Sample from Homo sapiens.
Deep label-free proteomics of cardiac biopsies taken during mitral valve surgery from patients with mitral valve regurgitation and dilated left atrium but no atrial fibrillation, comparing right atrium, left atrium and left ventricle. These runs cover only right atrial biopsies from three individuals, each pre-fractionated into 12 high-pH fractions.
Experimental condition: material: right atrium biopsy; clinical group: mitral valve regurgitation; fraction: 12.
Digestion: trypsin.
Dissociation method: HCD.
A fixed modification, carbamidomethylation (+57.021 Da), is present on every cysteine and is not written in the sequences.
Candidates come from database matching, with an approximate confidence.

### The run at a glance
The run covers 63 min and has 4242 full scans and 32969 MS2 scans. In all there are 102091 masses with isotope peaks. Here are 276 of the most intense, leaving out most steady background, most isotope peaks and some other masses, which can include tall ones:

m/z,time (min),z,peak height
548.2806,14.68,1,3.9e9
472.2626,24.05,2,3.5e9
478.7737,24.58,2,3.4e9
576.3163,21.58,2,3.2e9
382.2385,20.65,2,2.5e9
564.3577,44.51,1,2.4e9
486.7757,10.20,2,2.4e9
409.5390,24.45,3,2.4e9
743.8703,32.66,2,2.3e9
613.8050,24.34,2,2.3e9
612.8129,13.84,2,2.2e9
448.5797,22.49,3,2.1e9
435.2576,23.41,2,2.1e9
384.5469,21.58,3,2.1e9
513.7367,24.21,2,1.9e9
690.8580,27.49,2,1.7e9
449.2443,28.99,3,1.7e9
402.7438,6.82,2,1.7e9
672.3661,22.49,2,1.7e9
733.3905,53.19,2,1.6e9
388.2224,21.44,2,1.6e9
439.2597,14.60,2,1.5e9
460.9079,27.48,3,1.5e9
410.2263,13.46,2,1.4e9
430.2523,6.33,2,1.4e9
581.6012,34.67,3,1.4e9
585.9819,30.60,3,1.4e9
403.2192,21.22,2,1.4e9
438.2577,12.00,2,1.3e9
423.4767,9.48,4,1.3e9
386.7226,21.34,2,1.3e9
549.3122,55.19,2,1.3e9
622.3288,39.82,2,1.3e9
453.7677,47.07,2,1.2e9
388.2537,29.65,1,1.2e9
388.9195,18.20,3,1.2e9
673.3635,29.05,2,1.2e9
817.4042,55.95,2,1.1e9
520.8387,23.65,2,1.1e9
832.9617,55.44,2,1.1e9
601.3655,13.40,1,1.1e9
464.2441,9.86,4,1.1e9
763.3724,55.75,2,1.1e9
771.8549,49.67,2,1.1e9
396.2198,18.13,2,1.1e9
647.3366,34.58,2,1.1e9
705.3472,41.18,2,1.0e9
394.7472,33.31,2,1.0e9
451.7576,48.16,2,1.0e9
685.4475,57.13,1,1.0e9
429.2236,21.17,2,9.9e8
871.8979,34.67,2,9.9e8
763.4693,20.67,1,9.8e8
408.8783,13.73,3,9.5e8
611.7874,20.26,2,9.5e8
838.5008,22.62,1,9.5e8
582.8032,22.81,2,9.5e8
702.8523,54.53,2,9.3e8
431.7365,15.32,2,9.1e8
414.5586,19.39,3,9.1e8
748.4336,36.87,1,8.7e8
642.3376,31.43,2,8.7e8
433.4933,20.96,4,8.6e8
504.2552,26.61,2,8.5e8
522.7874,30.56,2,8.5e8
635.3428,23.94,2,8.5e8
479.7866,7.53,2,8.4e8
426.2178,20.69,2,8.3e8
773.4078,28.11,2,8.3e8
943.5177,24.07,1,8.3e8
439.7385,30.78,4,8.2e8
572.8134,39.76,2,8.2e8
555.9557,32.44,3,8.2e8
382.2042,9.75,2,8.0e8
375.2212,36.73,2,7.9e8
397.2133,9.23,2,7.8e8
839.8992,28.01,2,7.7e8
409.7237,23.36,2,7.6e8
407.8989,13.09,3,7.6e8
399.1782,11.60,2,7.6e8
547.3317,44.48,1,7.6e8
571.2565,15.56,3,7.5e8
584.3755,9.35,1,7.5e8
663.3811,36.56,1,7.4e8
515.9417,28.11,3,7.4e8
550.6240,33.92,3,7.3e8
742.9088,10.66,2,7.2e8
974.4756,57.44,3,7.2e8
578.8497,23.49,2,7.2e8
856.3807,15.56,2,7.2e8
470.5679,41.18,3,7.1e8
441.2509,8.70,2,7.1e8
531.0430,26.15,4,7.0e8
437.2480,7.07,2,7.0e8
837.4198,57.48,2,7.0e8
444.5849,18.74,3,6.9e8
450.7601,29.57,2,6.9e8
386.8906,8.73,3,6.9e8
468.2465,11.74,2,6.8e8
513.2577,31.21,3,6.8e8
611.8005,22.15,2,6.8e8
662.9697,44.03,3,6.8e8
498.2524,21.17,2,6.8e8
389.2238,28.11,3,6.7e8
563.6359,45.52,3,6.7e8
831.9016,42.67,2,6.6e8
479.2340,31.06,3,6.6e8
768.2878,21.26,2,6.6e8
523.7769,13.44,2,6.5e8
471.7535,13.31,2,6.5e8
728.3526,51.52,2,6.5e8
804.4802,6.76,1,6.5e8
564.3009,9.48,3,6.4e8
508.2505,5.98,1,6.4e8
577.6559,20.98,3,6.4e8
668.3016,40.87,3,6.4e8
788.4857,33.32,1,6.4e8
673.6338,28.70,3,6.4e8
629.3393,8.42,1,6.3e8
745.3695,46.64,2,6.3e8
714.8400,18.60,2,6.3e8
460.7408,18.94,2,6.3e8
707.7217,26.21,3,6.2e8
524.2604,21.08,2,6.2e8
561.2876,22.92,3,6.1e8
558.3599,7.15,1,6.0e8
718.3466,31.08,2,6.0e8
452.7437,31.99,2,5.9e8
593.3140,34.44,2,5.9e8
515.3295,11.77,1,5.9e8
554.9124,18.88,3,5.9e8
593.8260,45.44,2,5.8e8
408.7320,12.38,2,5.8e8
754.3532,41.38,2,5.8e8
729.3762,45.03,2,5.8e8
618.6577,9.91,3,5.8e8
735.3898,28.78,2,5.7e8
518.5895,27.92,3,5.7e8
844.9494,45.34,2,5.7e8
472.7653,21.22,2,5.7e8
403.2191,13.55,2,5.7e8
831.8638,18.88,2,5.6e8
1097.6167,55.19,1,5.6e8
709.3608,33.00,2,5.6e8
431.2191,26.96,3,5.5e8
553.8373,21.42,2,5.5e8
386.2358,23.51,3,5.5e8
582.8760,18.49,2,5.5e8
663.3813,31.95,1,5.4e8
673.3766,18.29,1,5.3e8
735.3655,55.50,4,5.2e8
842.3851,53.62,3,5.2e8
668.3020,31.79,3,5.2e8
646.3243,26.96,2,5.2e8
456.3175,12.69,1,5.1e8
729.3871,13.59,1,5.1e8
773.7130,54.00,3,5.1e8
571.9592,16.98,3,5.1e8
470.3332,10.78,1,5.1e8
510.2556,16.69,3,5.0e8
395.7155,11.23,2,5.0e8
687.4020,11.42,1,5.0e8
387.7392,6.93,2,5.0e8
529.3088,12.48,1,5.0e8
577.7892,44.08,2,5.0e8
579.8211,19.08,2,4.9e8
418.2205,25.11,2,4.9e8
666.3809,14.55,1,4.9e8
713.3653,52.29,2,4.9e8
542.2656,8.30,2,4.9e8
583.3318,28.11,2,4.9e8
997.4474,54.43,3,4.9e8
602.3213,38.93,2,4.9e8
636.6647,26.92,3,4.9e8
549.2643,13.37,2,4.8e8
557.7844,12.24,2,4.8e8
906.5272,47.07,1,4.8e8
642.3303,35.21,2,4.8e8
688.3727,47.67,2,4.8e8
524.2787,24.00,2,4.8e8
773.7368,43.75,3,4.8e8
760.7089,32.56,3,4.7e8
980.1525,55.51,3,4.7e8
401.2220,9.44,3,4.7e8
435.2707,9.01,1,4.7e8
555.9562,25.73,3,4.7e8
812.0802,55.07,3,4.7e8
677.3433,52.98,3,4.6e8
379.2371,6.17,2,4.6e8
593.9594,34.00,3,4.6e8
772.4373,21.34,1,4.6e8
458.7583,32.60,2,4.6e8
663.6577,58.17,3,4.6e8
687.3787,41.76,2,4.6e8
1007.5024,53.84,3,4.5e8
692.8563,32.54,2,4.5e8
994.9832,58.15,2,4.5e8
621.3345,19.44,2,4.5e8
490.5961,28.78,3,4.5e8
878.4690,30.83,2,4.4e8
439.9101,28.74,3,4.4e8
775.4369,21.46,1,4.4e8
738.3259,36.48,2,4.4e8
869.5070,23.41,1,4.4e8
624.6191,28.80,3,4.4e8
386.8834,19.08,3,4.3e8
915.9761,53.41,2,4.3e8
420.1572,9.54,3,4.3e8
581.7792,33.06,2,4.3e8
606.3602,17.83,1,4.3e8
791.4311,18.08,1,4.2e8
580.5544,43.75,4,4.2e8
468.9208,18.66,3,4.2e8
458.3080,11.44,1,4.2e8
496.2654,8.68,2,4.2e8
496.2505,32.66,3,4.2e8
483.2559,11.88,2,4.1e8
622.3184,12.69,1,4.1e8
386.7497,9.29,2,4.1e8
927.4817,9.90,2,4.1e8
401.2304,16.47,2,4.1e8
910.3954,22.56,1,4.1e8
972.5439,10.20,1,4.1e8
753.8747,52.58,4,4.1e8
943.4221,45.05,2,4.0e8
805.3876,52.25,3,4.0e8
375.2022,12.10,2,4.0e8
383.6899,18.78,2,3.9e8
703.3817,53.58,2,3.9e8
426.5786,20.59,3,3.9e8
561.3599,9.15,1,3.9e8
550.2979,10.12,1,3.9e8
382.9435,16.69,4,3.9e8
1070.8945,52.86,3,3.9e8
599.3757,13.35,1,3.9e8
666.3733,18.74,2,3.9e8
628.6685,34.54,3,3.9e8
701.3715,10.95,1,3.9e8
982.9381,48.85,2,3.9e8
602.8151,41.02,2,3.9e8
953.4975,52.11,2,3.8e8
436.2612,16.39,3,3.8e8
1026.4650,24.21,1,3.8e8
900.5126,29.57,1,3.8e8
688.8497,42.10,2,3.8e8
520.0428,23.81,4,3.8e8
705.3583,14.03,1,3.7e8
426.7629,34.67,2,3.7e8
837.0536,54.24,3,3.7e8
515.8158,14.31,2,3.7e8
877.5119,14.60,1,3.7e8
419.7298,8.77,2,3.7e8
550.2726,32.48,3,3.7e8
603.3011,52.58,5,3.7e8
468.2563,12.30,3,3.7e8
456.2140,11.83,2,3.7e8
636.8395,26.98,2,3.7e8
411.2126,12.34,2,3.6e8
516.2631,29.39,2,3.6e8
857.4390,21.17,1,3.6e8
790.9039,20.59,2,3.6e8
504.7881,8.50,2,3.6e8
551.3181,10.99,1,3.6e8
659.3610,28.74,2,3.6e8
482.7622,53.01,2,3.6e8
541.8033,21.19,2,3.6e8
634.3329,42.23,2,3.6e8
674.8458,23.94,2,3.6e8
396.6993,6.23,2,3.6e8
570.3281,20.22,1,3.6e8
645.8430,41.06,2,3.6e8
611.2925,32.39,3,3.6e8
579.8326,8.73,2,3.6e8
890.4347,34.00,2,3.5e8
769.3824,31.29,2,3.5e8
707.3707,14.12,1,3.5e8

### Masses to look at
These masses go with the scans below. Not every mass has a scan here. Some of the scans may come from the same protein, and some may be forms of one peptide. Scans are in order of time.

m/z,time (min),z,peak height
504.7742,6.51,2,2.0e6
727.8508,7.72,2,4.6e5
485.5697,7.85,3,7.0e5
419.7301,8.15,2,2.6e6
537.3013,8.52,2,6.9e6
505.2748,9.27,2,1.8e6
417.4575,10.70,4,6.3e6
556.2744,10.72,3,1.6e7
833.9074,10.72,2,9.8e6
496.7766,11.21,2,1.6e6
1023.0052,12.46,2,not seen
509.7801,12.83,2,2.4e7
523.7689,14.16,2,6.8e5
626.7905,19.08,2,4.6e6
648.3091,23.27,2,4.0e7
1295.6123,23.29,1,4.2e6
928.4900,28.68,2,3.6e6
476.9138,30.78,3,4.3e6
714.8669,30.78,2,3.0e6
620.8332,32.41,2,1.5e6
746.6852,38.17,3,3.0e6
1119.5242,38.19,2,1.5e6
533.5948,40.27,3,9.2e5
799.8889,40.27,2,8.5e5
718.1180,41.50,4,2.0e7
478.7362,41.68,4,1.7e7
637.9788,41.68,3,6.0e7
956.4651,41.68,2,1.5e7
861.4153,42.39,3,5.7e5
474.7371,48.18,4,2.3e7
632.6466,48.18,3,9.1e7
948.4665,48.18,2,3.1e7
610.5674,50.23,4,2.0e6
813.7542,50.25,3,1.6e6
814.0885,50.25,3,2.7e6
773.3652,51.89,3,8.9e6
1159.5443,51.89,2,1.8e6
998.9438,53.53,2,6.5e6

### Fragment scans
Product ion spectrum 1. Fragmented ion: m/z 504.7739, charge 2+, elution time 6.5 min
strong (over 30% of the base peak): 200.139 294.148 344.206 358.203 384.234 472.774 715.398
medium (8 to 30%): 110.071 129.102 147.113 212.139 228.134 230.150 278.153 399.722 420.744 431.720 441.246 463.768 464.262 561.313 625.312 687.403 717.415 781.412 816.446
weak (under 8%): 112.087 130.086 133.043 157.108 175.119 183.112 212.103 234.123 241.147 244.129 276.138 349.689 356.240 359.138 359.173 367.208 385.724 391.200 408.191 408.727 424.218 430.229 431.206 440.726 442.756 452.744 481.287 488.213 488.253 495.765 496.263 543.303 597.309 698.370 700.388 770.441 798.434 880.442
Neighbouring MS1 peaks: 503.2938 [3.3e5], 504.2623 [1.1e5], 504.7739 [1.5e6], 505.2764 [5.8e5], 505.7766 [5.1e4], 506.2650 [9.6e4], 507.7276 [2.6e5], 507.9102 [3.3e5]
Labelled peaks: y1+ (147.11), y2+ (294.15), y3+ (431.21), y5+ (625.31), y6+ (781.41), b2+ (228.13), b3+ (384.23), b4+ (481.29), b4++ (241.15), b6+ (715.40), b6++ (358.20), b7++ (431.72), y1-H2O+ (129.10), y1-NH3+ (130.09), y2-CH4SO+ (230.15), y2-H2O+ (276.14), y6-CH4SO+ (717.42), b3-NH3+ (367.21), b4-NH3+ (464.26), b5-NH3+ (561.31), b6-NH3+ (698.37), b6-NH3++ (349.69), b7-CH4SO+ (798.43), a2+ (200.14), a3+ (356.24), a6+ (687.40), parent-CH4SO++ (472.77), parent-H2O++ (495.77), parent-NH3++ (496.26), Imm-H (110.07), Imm-R-NH3 (112.09)
Sequence: NIRPPHM(ox)K
Match confidence: 0.99

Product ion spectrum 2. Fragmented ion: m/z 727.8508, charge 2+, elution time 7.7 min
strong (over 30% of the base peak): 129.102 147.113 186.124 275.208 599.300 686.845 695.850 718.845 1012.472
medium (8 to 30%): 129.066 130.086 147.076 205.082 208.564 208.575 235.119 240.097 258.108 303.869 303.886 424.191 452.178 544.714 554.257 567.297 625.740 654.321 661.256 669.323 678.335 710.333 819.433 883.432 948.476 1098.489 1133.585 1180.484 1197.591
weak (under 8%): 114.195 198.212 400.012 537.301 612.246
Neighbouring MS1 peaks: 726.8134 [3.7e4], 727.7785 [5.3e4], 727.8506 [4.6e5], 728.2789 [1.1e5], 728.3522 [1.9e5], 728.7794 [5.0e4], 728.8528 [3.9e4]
Labelled peaks: y1+ (147.11), y2+ (275.21), y4+ (537.30), y7+ (883.43), y8+ (1012.47), y10+ (1197.59), y10++ (599.30), b2+ (258.11), b10+ (1180.48), y1-H2O+ (129.10), y1-NH3+ (130.09), y7-CH4SO+ (819.43), y8-CH4SO+ (948.48), y10-CH4SO++ (567.30), y11-H2O++ (654.32), b2-H2O+ (240.10), b5-H2O+ (554.26), parent-CH4SO++ (695.85), parent-H2O++ (718.85), internal GK (186.12)
Sequence: EQGKEQAM(ox)FDKK
Match confidence: 0.99

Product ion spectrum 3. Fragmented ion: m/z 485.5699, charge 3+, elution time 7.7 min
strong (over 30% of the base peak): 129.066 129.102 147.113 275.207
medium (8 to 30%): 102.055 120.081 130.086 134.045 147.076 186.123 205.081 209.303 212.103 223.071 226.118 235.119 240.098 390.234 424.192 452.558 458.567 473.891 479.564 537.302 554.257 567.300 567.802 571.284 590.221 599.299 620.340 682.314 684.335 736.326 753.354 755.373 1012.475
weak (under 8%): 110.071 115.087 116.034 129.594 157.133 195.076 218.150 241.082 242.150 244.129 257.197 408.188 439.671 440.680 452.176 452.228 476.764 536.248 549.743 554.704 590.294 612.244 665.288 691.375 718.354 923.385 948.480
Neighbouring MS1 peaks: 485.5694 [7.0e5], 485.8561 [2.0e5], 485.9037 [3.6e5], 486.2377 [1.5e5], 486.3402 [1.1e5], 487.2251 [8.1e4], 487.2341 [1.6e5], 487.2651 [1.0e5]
Same neutral mass as scan 2, at another charge and at about the same time. The peaks in common include scan 2's y1+, y2+, y4+, y8+ and y10++.
Labelled peaks: y1+ (147.11), y2+ (275.21), y3+ (390.23), y4+ (537.30), y5+ (684.34), y6+ (755.37), y8+ (1012.48), y10++ (599.30), y1-H2O+ (129.10), y1-NH3+ (130.09), y2-H2O+ (257.20), y2-NH3++ (129.59), y5-CH4SO+ (620.34), y6-CH4SO+ (691.38), y8-CH4SO+ (948.48), y10-CH4SO++ (567.30), y10-H2O++ (590.29), b2-H2O+ (240.10), b2-NH3+ (241.08), b5-H2O+ (554.26), b6-H2O+ (682.31), b7-H2O+ (753.35), a1+ (102.06), parent-H2O+++ (479.56), Imm-F (120.08), y10-CH4SO++ iso1 (567.80)
Sequence: EQGKEQAM(ox)FDKK
Match confidence: 0.99

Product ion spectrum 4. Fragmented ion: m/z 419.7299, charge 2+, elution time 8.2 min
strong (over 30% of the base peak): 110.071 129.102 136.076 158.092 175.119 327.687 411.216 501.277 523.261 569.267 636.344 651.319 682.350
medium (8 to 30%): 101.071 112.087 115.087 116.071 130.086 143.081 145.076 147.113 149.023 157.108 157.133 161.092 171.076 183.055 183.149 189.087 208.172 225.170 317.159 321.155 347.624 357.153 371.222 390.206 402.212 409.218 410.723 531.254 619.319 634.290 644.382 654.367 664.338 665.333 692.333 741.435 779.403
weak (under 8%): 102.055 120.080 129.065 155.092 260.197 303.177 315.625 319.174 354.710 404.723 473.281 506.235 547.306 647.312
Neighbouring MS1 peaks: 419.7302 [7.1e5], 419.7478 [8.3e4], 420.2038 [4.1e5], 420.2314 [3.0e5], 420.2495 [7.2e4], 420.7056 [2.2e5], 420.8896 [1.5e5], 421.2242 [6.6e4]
Labelled peaks: y1+ (175.12), y5+ (569.27), y6+ (682.35), b5+ (501.28), b6+ (664.34), y1-H2O+ (157.11), y1-NH3+ (158.09), y2-NH3+ (321.16), b6-NH3+ (647.31), a5+ (473.28), a6+ (636.34), parent-H2O++ (410.72), parent-NH3++ (411.22), Imm-R-NH3 (112.09), Imm-Y (136.08)
Sequence: RLGSSYR
Match confidence: 0.45
Alternative assignments: RIGSSYR (0.45)

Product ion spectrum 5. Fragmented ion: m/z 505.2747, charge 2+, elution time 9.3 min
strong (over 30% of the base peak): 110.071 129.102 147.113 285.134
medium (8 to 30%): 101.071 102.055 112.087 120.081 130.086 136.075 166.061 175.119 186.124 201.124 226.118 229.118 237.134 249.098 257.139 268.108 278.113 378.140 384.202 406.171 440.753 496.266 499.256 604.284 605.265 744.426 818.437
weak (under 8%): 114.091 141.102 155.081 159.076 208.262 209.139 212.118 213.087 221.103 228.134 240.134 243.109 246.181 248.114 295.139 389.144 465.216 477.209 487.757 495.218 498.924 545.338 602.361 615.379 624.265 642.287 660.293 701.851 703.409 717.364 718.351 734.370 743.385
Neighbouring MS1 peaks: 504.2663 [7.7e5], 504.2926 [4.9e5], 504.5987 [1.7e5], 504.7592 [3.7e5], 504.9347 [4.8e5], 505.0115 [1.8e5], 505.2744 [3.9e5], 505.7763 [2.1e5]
Labelled peaks: y1+ (147.11), y5+ (615.38), y6+ (744.43), y1-H2O+ (129.10), y1-NH3+ (130.09), b2-H2O+ (248.11), b2-NH3+ (249.10), b3-NH3+ (378.14), b4-NH3+ (477.21), b5-H2O+ (604.28), b5-NH3+ (605.27), b6-H2O+ (717.36), b6-NH3+ (718.35), a1+ (101.07), parent-H2O++ (496.27), Imm-E (102.06), Imm-H (110.07)
Sequence: QHEVQLQK
Match confidence: 0.90

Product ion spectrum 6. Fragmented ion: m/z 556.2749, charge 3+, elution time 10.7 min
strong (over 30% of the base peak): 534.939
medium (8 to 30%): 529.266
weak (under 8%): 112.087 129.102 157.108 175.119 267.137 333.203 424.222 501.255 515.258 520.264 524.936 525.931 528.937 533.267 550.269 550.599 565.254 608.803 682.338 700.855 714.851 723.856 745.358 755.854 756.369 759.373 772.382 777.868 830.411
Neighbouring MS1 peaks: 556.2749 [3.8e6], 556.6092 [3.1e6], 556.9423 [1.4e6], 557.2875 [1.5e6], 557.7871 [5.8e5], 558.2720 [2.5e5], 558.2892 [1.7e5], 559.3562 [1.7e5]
Labelled peaks: y1+ (175.12), y5+ (533.27), y5++ (267.14), y8++ (424.22), y13++ (608.80), y14++ (682.34), y15++ (755.85), b5+ (565.25), y1-H2O+ (157.11), y5-H2O+ (515.26), y7-NH3+ (759.37), y8-NH3+ (830.41), y15-CH4SO++ (723.86), b5-CH4SO+ (501.26), parent-CH4SO+++ (534.94), parent-H2O+++ (550.27), parent-NH3+++ (550.60), Imm-R-NH3 (112.09)
Sequence: RM(ox)FGGPGTASRPSSSR
Match confidence: 0.90

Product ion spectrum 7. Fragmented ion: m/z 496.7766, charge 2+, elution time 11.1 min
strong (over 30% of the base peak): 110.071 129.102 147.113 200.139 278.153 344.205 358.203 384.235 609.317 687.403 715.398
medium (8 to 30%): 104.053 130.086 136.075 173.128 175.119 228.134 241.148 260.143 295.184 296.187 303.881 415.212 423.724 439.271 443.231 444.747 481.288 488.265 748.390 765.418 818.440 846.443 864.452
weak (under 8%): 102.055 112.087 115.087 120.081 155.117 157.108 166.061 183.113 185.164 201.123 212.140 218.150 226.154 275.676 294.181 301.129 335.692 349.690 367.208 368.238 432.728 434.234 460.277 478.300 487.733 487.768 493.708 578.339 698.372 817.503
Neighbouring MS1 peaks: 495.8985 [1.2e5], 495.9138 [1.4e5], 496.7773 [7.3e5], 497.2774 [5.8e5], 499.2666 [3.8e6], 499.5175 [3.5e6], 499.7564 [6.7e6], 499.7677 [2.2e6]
Against scan 1, the neutral mass is about 15.99 Da lighter. Shared peaks include scan 1's b2+, b3+, b4+, b4++, b6+, b6++ and y1+. Shifted by that mass, divided by the ion's charge: that scan's b7++ to 423.72, y2+ to 278.15, y3+ to 415.21, y5+ to 609.32, y6+ to 765.42.
Labelled peaks: y1+ (147.11), y2+ (278.15), y3+ (415.21), y5+ (609.32), y6+ (765.42), b2+ (228.13), b3+ (384.24), b4+ (481.29), b4++ (241.15), b5+ (578.34), b6+ (715.40), b6++ (358.20), b7+ (846.44), b7++ (423.72), y1-H2O+ (129.10), y1-NH3+ (130.09), y2-H2O+ (260.14), y6-NH3+ (748.39), b3-NH3+ (367.21), b6-NH3+ (698.37), b6-NH3++ (349.69), a2+ (200.14), a6+ (687.40), a7+ (818.44), parent-H2O++ (487.77), parent-NH3++ (488.27), Imm-M (104.05), Imm-H (110.07), Imm-R-NH3 (112.09)
Sequence: NIRPPHMK
Match confidence: 0.99

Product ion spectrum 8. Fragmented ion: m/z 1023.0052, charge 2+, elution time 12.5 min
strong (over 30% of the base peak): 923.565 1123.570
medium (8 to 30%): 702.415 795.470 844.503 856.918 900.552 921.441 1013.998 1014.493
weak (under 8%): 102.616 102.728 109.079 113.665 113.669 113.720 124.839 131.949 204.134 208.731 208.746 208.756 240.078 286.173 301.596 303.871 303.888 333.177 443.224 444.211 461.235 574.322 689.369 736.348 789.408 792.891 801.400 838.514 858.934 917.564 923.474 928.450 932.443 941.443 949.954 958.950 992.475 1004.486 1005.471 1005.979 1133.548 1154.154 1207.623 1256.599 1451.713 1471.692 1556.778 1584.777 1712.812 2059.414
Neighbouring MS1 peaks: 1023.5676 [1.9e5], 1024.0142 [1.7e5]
Labelled peaks: y2+ (204.13), y3+ (333.18), y4+ (461.24), y5+ (574.32), y7+ (789.41), y12+ (1451.71), y14++ (858.93), b10+ (1256.60), b12+ (1471.69), b12++ (736.35), b13+ (1584.78), b13++ (792.89), b14++ (856.92), b15++ (921.44), b16++ (949.95), y4-H2O+ (443.22), y4-NH3+ (444.21), b16-NH3++ (941.44), a13+ (1556.78), parent-H2O++ (1014.00), parent-NH3++ (1014.49)
Sequence: AQEHKREFTESQLQEGK
Match confidence: 0.99

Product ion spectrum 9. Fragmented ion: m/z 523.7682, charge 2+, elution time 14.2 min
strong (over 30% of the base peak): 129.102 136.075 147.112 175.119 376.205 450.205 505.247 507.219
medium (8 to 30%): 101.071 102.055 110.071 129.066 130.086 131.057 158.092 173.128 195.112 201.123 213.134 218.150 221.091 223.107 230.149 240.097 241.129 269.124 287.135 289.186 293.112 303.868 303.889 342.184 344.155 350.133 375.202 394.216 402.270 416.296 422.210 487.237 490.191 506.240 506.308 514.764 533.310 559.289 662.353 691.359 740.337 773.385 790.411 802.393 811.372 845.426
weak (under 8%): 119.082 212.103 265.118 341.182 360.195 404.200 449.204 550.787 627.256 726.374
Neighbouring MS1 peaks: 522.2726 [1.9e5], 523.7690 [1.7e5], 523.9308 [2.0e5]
Labelled peaks: y1+ (147.11), y2+ (218.15), y3+ (289.19), y4+ (402.27), y5+ (533.31), y6+ (662.35), y7+ (790.41), y1-H2O+ (129.10), y1-NH3+ (130.09), y2-NH3+ (201.12), y7-NH3+ (773.39), b2-NH3+ (240.10), b5-H2O+ (627.26), b6-H2O+ (740.34), b7-H2O+ (811.37), a1+ (101.07), parent-H2O++ (514.76), Imm-E (102.06)
Sequence: QQQEMLAAK
Match confidence: 0.99

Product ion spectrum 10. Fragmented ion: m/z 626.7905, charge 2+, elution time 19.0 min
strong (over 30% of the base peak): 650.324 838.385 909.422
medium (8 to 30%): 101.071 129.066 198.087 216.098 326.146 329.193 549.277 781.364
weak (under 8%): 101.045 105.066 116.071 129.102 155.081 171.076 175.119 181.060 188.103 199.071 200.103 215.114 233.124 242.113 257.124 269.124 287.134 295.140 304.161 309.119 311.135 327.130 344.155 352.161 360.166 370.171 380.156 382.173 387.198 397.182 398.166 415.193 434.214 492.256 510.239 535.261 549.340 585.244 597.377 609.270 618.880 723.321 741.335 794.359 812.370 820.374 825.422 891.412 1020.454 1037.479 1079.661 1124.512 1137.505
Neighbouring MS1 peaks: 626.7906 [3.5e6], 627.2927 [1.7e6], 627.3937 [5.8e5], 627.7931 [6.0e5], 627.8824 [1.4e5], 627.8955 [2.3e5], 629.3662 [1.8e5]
Labelled peaks: y1+ (116.07), y3+ (329.19), y4+ (492.26), y5+ (549.28), y6+ (650.32), y7+ (781.36), y8+ (838.39), y9+ (909.42), y10+ (1037.48), y11+ (1124.51), b2+ (129.07), b3+ (216.10), b4+ (344.16), b5+ (415.19), b12+ (1137.51), y8-H2O+ (820.37), y9-H2O+ (891.41), y10-NH3+ (1020.45), y10-H2O++ (510.24), b3-H2O+ (198.09), b4-H2O+ (326.15), b4-NH3+ (327.13), b5-H2O+ (397.18), b5-NH3+ (398.17), b7-H2O+ (585.24), a2+ (101.07), a3+ (188.10), a5+ (387.20), internal QA (200.10), internal QAG (257.12), internal ASQ-H2O (269.12), internal ASQ (287.13), internal GYGR (434.21)
Sequence: GASQAGMTGYGRP
Match confidence: 0.99

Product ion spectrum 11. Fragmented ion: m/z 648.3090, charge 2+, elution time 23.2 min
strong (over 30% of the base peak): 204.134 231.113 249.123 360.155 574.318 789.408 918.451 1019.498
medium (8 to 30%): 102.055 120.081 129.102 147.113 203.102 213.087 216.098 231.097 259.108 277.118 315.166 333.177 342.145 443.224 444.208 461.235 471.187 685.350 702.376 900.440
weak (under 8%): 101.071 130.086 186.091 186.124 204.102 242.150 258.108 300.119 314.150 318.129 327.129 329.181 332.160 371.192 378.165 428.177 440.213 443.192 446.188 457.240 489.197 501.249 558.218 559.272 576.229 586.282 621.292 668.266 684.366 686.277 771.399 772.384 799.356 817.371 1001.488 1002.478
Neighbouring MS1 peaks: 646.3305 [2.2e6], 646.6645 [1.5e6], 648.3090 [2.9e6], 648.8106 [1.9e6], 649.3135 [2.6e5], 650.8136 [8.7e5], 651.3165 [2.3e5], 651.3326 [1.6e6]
Compared with scan 8, this peptide measures about 749.39 Da lighter. Shared peaks include that scan's y2+, y3+, y4+, y5+ and y7+.
Labelled peaks: y1+ (147.11), y2+ (204.13), y3+ (333.18), y4+ (461.24), y5+ (574.32), y6+ (702.38), y7+ (789.41), y8+ (918.45), y9+ (1019.50), b2+ (277.12), b3+ (378.17), y1-H2O+ (129.10), y1-NH3+ (130.09), y2-H2O+ (186.12), y3-H2O+ (315.17), y4-H2O+ (443.22), y4-NH3+ (444.21), y6-H2O+ (684.37), y6-NH3+ (685.35), y7-H2O+ (771.40), y7-NH3+ (772.38), y8-H2O+ (900.44), y9-H2O+ (1001.49), y9-NH3+ (1002.48), y9-H2O++ (501.25), b2-H2O+ (259.11), b3-H2O+ (360.16), b4-H2O+ (489.20), b5-H2O+ (576.23), b7-H2O+ (817.37), a1+ (102.06), a2+ (249.12), internal TE-CO (203.10), internal TE-H2O (213.09), internal SQ (216.10), internal TE (231.10), internal QL (242.15), internal QE (258.11), internal TES-H2O (300.12), internal TES (318.13), internal SQL (329.18), internal LQE (371.19), internal TESQ (446.19), internal SQLQ (457.24), Imm-Q (101.07), Imm-F (120.08)
Sequence: EFTESQLQEGK
Match confidence: 0.99

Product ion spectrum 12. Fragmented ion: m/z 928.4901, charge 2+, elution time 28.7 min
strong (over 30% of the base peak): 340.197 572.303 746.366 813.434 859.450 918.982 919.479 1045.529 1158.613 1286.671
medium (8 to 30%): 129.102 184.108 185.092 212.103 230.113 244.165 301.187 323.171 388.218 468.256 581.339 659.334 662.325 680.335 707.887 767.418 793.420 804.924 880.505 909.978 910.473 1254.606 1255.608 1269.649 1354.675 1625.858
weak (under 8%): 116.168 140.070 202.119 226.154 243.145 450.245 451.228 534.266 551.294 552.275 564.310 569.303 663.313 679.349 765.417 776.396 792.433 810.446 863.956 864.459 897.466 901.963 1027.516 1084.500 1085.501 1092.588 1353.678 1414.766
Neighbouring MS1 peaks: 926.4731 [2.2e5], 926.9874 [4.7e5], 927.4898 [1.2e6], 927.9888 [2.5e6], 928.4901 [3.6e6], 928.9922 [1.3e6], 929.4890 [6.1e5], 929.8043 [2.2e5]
Labelled peaks: y2+ (244.17), y3+ (301.19), y4+ (388.22), y6+ (572.30), y7+ (659.33), y8+ (746.37), y9+ (859.45), y10+ (1045.53), y11+ (1158.61), y12+ (1286.67), y13+ (1414.77), y13++ (707.89), y15+ (1625.86), y15++ (813.43), y16++ (863.96), b2+ (230.11), b5+ (569.30), b7+ (810.45), y1-H2O+ (129.10), y2-H2O+ (226.15), y10-H2O+ (1027.52), y12-NH3+ (1269.65), y15-NH3++ (804.92), b2-H2O+ (212.10), b5-H2O+ (551.29), b5-NH3+ (552.28), b6-H2O+ (679.35), b6-NH3+ (680.34), b7-H2O+ (792.43), b7-NH3+ (793.42), b9-NH3+ (1092.59), a2+ (202.12), parent-H2O++ (918.98), parent-NH3++ (919.48), internal SP (185.09), internal NK (243.15), internal PNK (340.20), internal PNKQ (468.26), internal PNKQI (581.34), internal PNKQIW (767.42), y16++ iso1 (864.46)
Sequence: QTPNKQIWLSSPSSGPK with an M+1 precursor
Match confidence: 0.99

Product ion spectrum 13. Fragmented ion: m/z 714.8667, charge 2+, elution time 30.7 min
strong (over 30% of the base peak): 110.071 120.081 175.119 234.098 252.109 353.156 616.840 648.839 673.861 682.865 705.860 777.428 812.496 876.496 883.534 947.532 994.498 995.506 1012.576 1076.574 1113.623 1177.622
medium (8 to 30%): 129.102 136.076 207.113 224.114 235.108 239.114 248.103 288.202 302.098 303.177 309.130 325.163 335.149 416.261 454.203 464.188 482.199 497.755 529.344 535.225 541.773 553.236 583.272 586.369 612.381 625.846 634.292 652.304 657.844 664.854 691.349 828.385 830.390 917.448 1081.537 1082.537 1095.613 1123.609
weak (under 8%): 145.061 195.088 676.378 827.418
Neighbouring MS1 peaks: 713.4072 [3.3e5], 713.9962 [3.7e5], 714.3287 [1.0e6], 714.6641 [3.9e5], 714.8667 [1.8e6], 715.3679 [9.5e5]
Labelled peaks: y1+ (175.12), y2+ (303.18), y3+ (416.26), y4+ (529.34), y5+ (676.38), y6+ (777.43), y7+ (876.50), y8+ (947.53), y9+ (1076.57), y10+ (1177.62), y11++ (657.84), b3+ (252.11), b4+ (353.16), b5+ (482.20), b6+ (553.24), b7+ (652.30), y5-CH4SO+ (612.38), y7-CH4SO+ (812.50), y8-CH4SO+ (883.53), y9-CH4SO+ (1012.58), y10-CH4SO+ (1113.62), y11-CH4SO++ (625.85), y11-H2O++ (648.84), b3-H2O+ (234.10), b4-H2O+ (335.15), b5-H2O+ (464.19), b6-H2O+ (535.23), b7-H2O+ (634.29), a3+ (224.11), a4+ (325.16), a5+ (454.20), parent-CH4SO++ (682.87), parent-H2O++ (705.86), internal GH (195.09), internal HT (239.11), Imm-H (110.07)
Sequence: GGHTEAVTM(ox)LLQR
Match confidence: 0.99

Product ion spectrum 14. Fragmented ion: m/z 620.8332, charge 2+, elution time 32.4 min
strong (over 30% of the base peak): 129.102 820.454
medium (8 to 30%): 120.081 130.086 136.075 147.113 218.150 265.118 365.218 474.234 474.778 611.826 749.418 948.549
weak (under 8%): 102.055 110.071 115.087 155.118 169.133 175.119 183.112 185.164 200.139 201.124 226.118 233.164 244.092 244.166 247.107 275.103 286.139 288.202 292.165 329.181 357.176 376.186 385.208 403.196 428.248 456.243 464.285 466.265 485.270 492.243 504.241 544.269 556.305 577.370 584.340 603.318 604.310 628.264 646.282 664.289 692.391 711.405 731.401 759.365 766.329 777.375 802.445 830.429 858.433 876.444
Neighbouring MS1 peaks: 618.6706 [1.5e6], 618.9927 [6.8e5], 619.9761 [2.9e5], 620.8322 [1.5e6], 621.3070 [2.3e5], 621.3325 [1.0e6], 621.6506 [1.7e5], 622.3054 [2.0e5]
Labelled peaks: y1+ (147.11), y2+ (218.15), y3+ (365.22), y4+ (464.29), y5+ (577.37), y6+ (692.39), y7+ (749.42), y8+ (820.45), y9+ (948.55), y9++ (474.78), y10++ (556.31), b4+ (492.24), b6+ (664.29), b7+ (777.38), b8+ (876.44), y1-H2O+ (129.10), y1-NH3+ (130.09), y2-H2O+ (200.14), y2-NH3+ (201.12), y7-H2O+ (731.40), y8-H2O+ (802.45), y9-NH3++ (466.27), b2-H2O+ (275.10), b3-H2O+ (403.20), b4-H2O+ (474.23), b6-H2O+ (646.28), b7-H2O+ (759.37), b8-H2O+ (858.43), a1+ (102.06), a2+ (265.12), parent-H2O++ (611.83), internal AGD (244.09), internal GDL (286.14), internal YK (292.17), internal AGDL (357.18), internal GDLV (385.21), Imm-F (120.08), Imm-Y (136.08)
Sequence: EYKAGDLVFAK
Match confidence: 0.99

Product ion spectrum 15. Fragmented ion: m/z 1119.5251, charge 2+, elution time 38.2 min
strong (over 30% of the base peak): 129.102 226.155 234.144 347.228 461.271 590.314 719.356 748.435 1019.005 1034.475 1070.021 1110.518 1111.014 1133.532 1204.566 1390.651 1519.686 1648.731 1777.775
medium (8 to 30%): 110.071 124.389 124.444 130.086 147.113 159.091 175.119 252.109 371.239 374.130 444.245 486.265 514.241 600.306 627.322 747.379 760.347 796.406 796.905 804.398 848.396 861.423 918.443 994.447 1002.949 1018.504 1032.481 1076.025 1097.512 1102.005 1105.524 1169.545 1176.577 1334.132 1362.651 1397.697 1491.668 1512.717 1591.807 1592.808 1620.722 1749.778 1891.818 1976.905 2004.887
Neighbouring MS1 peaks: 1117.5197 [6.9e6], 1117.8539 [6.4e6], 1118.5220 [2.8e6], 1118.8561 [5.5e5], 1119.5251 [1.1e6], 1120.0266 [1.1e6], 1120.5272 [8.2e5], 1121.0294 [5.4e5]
Labelled peaks: y1+ (147.11), y2+ (234.14), y3+ (347.23), y4+ (461.27), y5+ (590.31), y6+ (719.36), y7+ (848.40), y8+ (1034.48), y9+ (1105.52), y14+ (1491.67), b3+ (371.24), b4+ (486.27), b5+ (600.31), b6+ (747.38), b7+ (804.40), b8+ (861.42), b9+ (918.44), b10+ (1032.48), b11+ (1133.53), b12+ (1204.57), b13+ (1390.65), b14+ (1519.69), b14++ (760.35), b15+ (1648.73), b16+ (1777.78), b17+ (1891.82), b18+ (2004.89), b18++ (1002.95), y1-H2O+ (129.10), y1-NH3+ (130.09), y4-NH3+ (444.25), y15-H2O+ (1620.72), b18-NH3++ (994.45), a12+ (1176.58), a13+ (1362.65), a16+ (1749.78), a18+ (1976.91), parent-H2O++ (1110.52), parent-NH3++ (1111.01), Imm-W (159.09)
Sequence: TIRDNFGGGNTAWEEENLSK
Match confidence: 0.99

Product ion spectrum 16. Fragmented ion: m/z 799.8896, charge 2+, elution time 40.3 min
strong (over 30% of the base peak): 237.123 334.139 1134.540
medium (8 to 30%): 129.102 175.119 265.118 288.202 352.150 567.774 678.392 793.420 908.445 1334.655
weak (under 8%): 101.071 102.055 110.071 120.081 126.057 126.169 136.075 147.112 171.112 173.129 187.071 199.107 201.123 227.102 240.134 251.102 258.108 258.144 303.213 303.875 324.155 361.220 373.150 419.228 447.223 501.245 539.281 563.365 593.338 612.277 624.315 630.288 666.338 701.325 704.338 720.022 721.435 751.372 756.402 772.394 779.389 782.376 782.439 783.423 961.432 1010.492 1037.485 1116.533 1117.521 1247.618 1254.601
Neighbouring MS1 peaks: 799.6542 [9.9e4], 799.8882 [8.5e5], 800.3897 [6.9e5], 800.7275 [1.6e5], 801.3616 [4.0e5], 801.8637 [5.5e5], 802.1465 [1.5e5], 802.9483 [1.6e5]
Labelled peaks: y1+ (175.12), y2+ (303.21), y4+ (563.37), y5+ (678.39), y6+ (793.42), y7+ (908.45), y8+ (1037.49), y9+ (1134.54), y9++ (567.77), y10+ (1247.62), y10++ (624.32), y11+ (1334.66), b2+ (265.12), b3+ (352.15), y9-H2O+ (1116.53), y9-NH3+ (1117.52), b3-H2O+ (334.14), b4-H2O+ (447.22), a2+ (237.12), a3+ (324.16), internal SL-CO (173.13), internal PE-CO (199.11), internal SL (201.12), internal PE (227.10), internal YS (251.10), Imm-E (102.06), Imm-F (120.08), Imm-Y (136.08)
Sequence: TYSLPEDDDFIKR
Match confidence: 0.99

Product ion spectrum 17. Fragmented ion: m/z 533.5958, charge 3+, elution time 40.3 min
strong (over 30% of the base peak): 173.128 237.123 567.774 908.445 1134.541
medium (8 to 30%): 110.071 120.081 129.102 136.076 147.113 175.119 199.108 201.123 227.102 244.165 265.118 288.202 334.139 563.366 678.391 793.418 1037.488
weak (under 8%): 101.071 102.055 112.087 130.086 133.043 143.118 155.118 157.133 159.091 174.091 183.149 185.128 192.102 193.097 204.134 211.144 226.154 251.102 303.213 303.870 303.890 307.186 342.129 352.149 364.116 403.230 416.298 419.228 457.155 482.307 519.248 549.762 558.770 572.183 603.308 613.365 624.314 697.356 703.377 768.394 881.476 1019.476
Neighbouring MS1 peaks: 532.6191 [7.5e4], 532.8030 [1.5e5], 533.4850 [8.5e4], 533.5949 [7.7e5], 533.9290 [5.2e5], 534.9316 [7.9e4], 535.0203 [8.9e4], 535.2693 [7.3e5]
The same neutral mass as scan 16, at another charge and at about the same time. The peaks in common include scan 16's y4+, y5+, y6+, y7+, y8+, y9+, y9++ and y10++.
Labelled peaks: y1+ (175.12), y2+ (303.21), y3+ (416.30), y4+ (563.37), y5+ (678.39), y6+ (793.42), y7+ (908.45), y8+ (1037.49), y8++ (519.25), y9+ (1134.54), y9++ (567.77), y10++ (624.31), b2+ (265.12), b3+ (352.15), y8-H2O+ (1019.48), y9-H2O++ (558.77), b3-H2O+ (334.14), a2+ (237.12), internal SL-CO (173.13), internal LP-CO (183.15), internal PE-CO (199.11), internal SL (201.12), internal LP (211.14), internal PE (227.10), internal YS (251.10), internal PED (342.13), internal PEDD (457.16), internal PEDDD (572.18), Imm-E (102.06), Imm-R-NH3 (112.09), Imm-F (120.08), Imm-Y (136.08)
Sequence: TYSLPEDDDFIKR
Match confidence: 0.99

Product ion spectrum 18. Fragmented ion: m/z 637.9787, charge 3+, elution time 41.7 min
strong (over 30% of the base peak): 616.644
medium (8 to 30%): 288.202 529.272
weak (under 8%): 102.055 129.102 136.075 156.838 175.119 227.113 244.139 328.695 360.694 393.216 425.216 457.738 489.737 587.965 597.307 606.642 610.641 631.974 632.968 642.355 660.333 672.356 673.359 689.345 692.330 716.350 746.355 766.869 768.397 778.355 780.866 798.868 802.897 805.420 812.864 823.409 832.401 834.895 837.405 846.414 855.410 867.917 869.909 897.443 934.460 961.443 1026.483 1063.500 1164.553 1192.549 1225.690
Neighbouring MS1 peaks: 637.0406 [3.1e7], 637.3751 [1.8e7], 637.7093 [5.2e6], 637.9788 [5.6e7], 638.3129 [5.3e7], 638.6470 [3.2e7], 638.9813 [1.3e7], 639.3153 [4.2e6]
Labelled peaks: y1+ (175.12), y2+ (288.20), y5++ (360.69), y6++ (425.22), y7++ (489.74), y10++ (692.33), y12++ (778.36), y13++ (834.90), b2+ (244.14), b5+ (529.27), b6+ (642.36), b7+ (805.42), b8+ (934.46), b9+ (1063.50), b10+ (1192.55), b13++ (812.86), y5-CH4SO++ (328.70), y6-NH3+ (832.40), y6-CH4SO++ (393.22), y7-NH3+ (961.44), y7-CH4SO++ (457.74), y10-CH4SO++ (660.33), y12-CH4SO++ (746.36), y13-CH4SO++ (802.90), b2-NH3+ (227.11), a10+ (1164.55), parent-CH4SO+++ (616.64), parent-H2O+++ (631.97), Imm-E (102.06), Imm-Y (136.08)
Sequence: SRLGDLYEEEM(ox)RELR
Match confidence: 0.99

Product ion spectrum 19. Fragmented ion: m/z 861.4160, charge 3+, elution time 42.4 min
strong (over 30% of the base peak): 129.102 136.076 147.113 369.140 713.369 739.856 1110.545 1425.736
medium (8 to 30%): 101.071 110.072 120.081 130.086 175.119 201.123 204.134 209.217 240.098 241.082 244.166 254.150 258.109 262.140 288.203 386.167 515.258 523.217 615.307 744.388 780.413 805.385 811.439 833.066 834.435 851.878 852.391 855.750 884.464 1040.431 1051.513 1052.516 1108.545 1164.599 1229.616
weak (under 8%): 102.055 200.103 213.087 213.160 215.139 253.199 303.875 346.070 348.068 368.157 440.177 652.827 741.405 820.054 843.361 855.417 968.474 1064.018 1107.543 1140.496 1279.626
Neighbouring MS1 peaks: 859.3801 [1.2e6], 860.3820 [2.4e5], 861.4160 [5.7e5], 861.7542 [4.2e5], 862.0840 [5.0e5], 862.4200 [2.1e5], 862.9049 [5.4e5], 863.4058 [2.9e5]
Labelled peaks: y1+ (147.11), y2+ (262.14), y11+ (1229.62), y11++ (615.31), y13+ (1425.74), y13++ (713.37), b2+ (258.11), b3+ (386.17), y1-H2O+ (129.10), y1-NH3+ (130.09), b2-H2O+ (240.10), b2-NH3+ (241.08), b3-H2O+ (368.16), b3-NH3+ (369.14), b4-NH3+ (440.18), b10-H2O+ (1040.43), a1+ (101.07), parent-H2O+++ (855.42), internal QA (200.10), internal LS (201.12), internal GVP (254.15), Imm-E (102.06), Imm-H (110.07), Imm-Y (136.08), parent-H2O+++ iso1 (855.75)
Sequence: QEQATEENAGVPVGPHLSLAYEDK
Match confidence: 0.90

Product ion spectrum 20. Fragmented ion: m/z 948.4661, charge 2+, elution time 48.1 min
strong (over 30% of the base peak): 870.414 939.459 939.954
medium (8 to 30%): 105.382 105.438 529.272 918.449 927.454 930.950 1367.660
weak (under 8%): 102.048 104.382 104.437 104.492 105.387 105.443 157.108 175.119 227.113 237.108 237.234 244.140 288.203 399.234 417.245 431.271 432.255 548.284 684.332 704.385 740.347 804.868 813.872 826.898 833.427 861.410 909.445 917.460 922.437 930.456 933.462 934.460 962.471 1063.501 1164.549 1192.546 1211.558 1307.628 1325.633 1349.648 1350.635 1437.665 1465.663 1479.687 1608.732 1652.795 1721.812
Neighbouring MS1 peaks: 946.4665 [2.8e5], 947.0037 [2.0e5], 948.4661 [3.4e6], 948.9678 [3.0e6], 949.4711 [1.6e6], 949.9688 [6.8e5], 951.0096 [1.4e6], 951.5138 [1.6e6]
Against scan 18, this peptide measures about 16.00 Da lighter. The peaks in common include that scan's b2+, b5+, b8+, b9+, b10+, y1+ and y2+. Shifted by that mass, divided by the ion's charge: scan 18's b13++ to 804.87, y10++ to 684.33, y13++ to 826.90.
Labelled peaks: y1+ (175.12), y2+ (288.20), y3+ (417.25), y5+ (704.39), y6+ (833.43), y7+ (962.47), y10+ (1367.66), y10++ (684.33), y13+ (1652.80), y13++ (826.90), b2+ (244.14), b5+ (529.27), b8+ (934.46), b9+ (1063.50), b10+ (1192.55), b12+ (1479.69), b12++ (740.35), b13+ (1608.73), b13++ (804.87), b14+ (1721.81), b14++ (861.41), y1-H2O+ (157.11), y3-H2O+ (399.23), y10-H2O+ (1349.65), y10-NH3+ (1350.64), y11-NH3+ (1465.66), b2-NH3+ (227.11), a10+ (1164.55), parent-H2O++ (939.46), parent-NH3++ (939.95)
Sequence: SRLGDLYEEEMRELR
Match confidence: 0.99

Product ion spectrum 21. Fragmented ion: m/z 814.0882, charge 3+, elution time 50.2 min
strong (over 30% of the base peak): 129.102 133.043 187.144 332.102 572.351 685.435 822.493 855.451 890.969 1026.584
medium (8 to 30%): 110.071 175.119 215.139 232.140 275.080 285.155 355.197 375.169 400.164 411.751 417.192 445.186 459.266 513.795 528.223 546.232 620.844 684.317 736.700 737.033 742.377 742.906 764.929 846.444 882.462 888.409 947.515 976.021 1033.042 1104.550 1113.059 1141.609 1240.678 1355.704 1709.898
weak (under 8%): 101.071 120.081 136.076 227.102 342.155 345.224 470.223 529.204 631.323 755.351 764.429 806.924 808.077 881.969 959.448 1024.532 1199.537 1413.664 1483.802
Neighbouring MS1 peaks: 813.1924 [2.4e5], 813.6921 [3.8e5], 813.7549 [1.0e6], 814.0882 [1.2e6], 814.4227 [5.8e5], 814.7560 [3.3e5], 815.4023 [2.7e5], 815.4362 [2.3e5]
Labelled peaks: y1+ (175.12), y2+ (232.14), y3+ (345.22), y4+ (459.27), y5+ (572.35), y6+ (685.44), y7+ (822.49), y7++ (411.75), y9+ (1026.58), y9++ (513.80), y10+ (1141.61), y11+ (1240.68), y11++ (620.84), y12+ (1355.70), y13+ (1483.80), y14++ (806.92), y15+ (1709.90), y15++ (855.45), y16++ (890.97), y17++ (947.52), y18++ (976.02), y19++ (1033.04), y20++ (1113.06), y20+++ (742.38), b2+ (215.14), b3+ (375.17), b5+ (546.23), b13+ (1413.66), b20++ (1104.55), y15-H2O++ (846.44), y16-H2O++ (881.97), y16-NH3++ (882.46), y19-NH3++ (1024.53), b5-H2O+ (528.22), b5-NH3+ (529.20), a2+ (187.14), parent-NH3+++ (808.08), internal PE (227.10), internal CN (275.08), internal NGI (285.16), internal CNG (332.10), internal GFH (342.16), internal PEK (355.20), internal ICNG (445.19), internal PEKD (470.22), internal PEKDVD (684.32), Imm-H (110.07), Imm-F (120.08), Imm-C(cam) (133.04)
Sequence: TICNGIAPEKDVDGFHIINIGR with an M+1 precursor
Match confidence: 0.99

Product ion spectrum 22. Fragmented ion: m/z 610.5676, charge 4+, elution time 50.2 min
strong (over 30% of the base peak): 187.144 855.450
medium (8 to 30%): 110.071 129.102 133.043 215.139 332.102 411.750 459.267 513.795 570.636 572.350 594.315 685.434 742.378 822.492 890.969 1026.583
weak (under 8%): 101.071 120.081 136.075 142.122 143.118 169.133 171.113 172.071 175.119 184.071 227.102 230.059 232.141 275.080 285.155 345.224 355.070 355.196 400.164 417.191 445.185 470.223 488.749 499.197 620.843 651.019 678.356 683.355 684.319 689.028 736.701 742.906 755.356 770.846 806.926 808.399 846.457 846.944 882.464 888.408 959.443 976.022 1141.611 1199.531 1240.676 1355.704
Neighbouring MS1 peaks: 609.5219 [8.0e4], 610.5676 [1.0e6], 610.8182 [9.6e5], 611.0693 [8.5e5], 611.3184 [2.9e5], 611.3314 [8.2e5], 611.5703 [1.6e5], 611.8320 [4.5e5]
Labelled peaks: y1+ (175.12), y2+ (232.14), y3+ (345.22), y4+ (459.27), y5+ (572.35), y6+ (685.43), y7+ (822.49), y7++ (411.75), y9+ (1026.58), y9++ (513.80), y10+ (1141.61), y11+ (1240.68), y11++ (620.84), y12+ (1355.70), y12++ (678.36), y14++ (806.93), y15++ (855.45), y15+++ (570.64), y16++ (890.97), y16+++ (594.32), y18++ (976.02), y18+++ (651.02), y19+++ (689.03), y20+++ (742.38), b2+ (215.14), b20+++ (736.70), y15-NH3++ (846.94), y16-NH3++ (882.46), a2+ (187.14), internal GI-CO (143.12), internal GI (171.11), internal NG (172.07), internal PE (227.10), internal CN (275.08), internal NGI (285.16), internal CNG (332.10), internal PEK (355.20), internal ICNG (445.19), internal PEKD (470.22), internal PEKDVD (684.32), Imm-H (110.07), Imm-F (120.08), Imm-C(cam) (133.04)
Sequence: TICNGIAPEKDVDGFHIINIGR
Match confidence: 0.99

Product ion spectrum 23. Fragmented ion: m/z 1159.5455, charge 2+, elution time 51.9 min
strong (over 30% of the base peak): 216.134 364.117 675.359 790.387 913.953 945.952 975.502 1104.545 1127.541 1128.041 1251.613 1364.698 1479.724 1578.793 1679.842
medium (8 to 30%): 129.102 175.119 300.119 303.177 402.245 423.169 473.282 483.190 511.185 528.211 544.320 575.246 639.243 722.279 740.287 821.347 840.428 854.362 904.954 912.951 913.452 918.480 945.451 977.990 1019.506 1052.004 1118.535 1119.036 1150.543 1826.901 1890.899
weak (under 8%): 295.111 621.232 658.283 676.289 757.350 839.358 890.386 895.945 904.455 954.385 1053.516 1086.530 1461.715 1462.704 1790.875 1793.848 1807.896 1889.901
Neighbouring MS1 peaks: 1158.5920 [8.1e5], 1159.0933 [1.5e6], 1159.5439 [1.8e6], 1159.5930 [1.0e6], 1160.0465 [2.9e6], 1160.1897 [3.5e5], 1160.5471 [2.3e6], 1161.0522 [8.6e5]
Labelled peaks: y1+ (175.12), y2+ (303.18), y3+ (402.25), y4+ (473.28), y5+ (544.32), y6+ (675.36), y7+ (790.39), y8+ (918.48), y9+ (975.50), y10+ (1104.55), y11+ (1251.61), y12+ (1364.70), y13+ (1479.72), y14+ (1578.79), y15+ (1679.84), y15++ (840.43), y16+ (1807.90), y16++ (904.46), y17++ (977.99), b3+ (364.12), b4+ (511.19), b5+ (639.24), b6+ (740.29), b7+ (839.36), b8+ (954.39), y10-H2O+ (1086.53), y13-H2O+ (1461.72), y13-NH3+ (1462.70), y16-NH3+ (1790.88), y16-NH3++ (895.95), b3-CH4SO+ (300.12), b5-CH4SO+ (575.25), b5-H2O+ (621.23), b6-CH4SO+ (676.29), b6-H2O+ (722.28), b7-H2O+ (821.35), b8-CH4SO+ (890.39), a4+ (483.19), parent-CH4SO++ (1127.54), parent-H2O++ (1150.54), internal M(ox)F (295.11), internal M(ox)FQ (423.17), y16++ iso1 (904.95), parent-CH4SO++ iso1 (1128.04)
Sequence: TDM(ox)FQTVDLFEGKDMAAVQR
Match confidence: 0.99

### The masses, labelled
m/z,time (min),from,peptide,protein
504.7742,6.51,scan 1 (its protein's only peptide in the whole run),NIRPPHM(ox)K,CES2 (rests on one peptide)
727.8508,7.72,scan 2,EQGKEQAM(ox)FDKK,SYNM
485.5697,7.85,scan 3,EQGKEQAM(ox)FDKK,SYNM
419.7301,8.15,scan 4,RLGSSYR (I or L uncertain),SIN3A (or a close relative)
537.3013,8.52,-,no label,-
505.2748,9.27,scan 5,QHEVQLQK,HDAC5
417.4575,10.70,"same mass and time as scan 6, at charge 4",RM(ox)FGGPGTASRPSSSR,VIM
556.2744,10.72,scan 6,RM(ox)FGGPGTASRPSSSR,VIM
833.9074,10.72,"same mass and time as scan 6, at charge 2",RM(ox)FGGPGTASRPSSSR,VIM
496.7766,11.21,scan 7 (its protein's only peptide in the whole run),NIRPPHMK,CES2 (rests on one peptide)
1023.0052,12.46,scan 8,AQEHKREFTESQLQEGK,TAGLN
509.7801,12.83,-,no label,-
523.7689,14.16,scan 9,QQQEMLAAK,HDAC5
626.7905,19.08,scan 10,GASQAGMTGYGRP,TAGLN
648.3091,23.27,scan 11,EFTESQLQEGK,TAGLN
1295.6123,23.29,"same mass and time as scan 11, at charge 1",EFTESQLQEGK,TAGLN
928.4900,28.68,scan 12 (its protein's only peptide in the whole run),QTPNKQIWLSSPSSGPK with an M+1 precursor,FXN (rests on one peptide)
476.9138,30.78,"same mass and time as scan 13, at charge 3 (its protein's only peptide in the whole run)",GGHTEAVTM(ox)LLQR,ASPG (rests on one peptide)
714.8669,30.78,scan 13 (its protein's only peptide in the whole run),GGHTEAVTM(ox)LLQR,ASPG (rests on one peptide)
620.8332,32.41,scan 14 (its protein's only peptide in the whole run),EYKAGDLVFAK,HDGFL3 (rests on one peptide)
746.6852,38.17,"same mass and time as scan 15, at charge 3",TIRDNFGGGNTAWEEENLSK,CRELD1
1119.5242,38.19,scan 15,TIRDNFGGGNTAWEEENLSK,CRELD1
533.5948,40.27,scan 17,TYSLPEDDDFIKR,CCDC93
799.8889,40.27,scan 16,TYSLPEDDDFIKR,CCDC93
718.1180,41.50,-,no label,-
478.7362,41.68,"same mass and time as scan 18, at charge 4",SRLGDLYEEEM(ox)RELR,VIM
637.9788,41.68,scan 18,SRLGDLYEEEM(ox)RELR,VIM
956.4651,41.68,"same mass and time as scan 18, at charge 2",SRLGDLYEEEM(ox)RELR,VIM
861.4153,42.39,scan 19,QEQATEENAGVPVGPHLSLAYEDK,SIN3A
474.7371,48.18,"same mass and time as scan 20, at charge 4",SRLGDLYEEEMRELR,VIM
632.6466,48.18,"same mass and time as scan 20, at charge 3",SRLGDLYEEEMRELR,VIM
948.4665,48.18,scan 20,SRLGDLYEEEMRELR,VIM
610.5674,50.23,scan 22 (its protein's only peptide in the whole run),TICNGIAPEKDVDGFHIINIGR,MTHFD2L (rests on one peptide)
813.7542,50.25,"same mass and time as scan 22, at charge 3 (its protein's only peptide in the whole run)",TICNGIAPEKDVDGFHIINIGR,MTHFD2L (rests on one peptide)
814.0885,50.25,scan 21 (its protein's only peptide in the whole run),TICNGIAPEKDVDGFHIINIGR with an M+1 precursor,MTHFD2L (rests on one peptide)
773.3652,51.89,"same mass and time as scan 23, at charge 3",TDM(ox)FQTVDLFEGKDMAAVQR,TAGLN
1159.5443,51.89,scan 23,TDM(ox)FQTVDLFEGKDMAAVQR,TAGLN
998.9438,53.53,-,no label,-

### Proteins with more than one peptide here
- Scans 4 and 19: 2 peptides of Paired amphipathic helix protein Sin3a (SIN3A, Q96ST3). These scans cover residues 553-559 and 761-784 of its 1273 residues. 1 of the peptides could also come from a close relative.
- Scans 5 and 9: 2 peptides of Histone deacetylase 5 (HDAC5, Q9UQL6). These scans cover residues 108-115 and 119-127 of its 1122 residues.
- Scans 6, 18 and 20: 2 peptides of Vimentin (VIM, P08670). These scans cover residues 13-28 and 144-158 of its 466 residues.
- Scans 8, 10, 11 and 23: 4 peptides of Transgelin (TAGLN, Q01995). These scans cover residues 109-128, 156-172 and 184-196 of its 201 residues.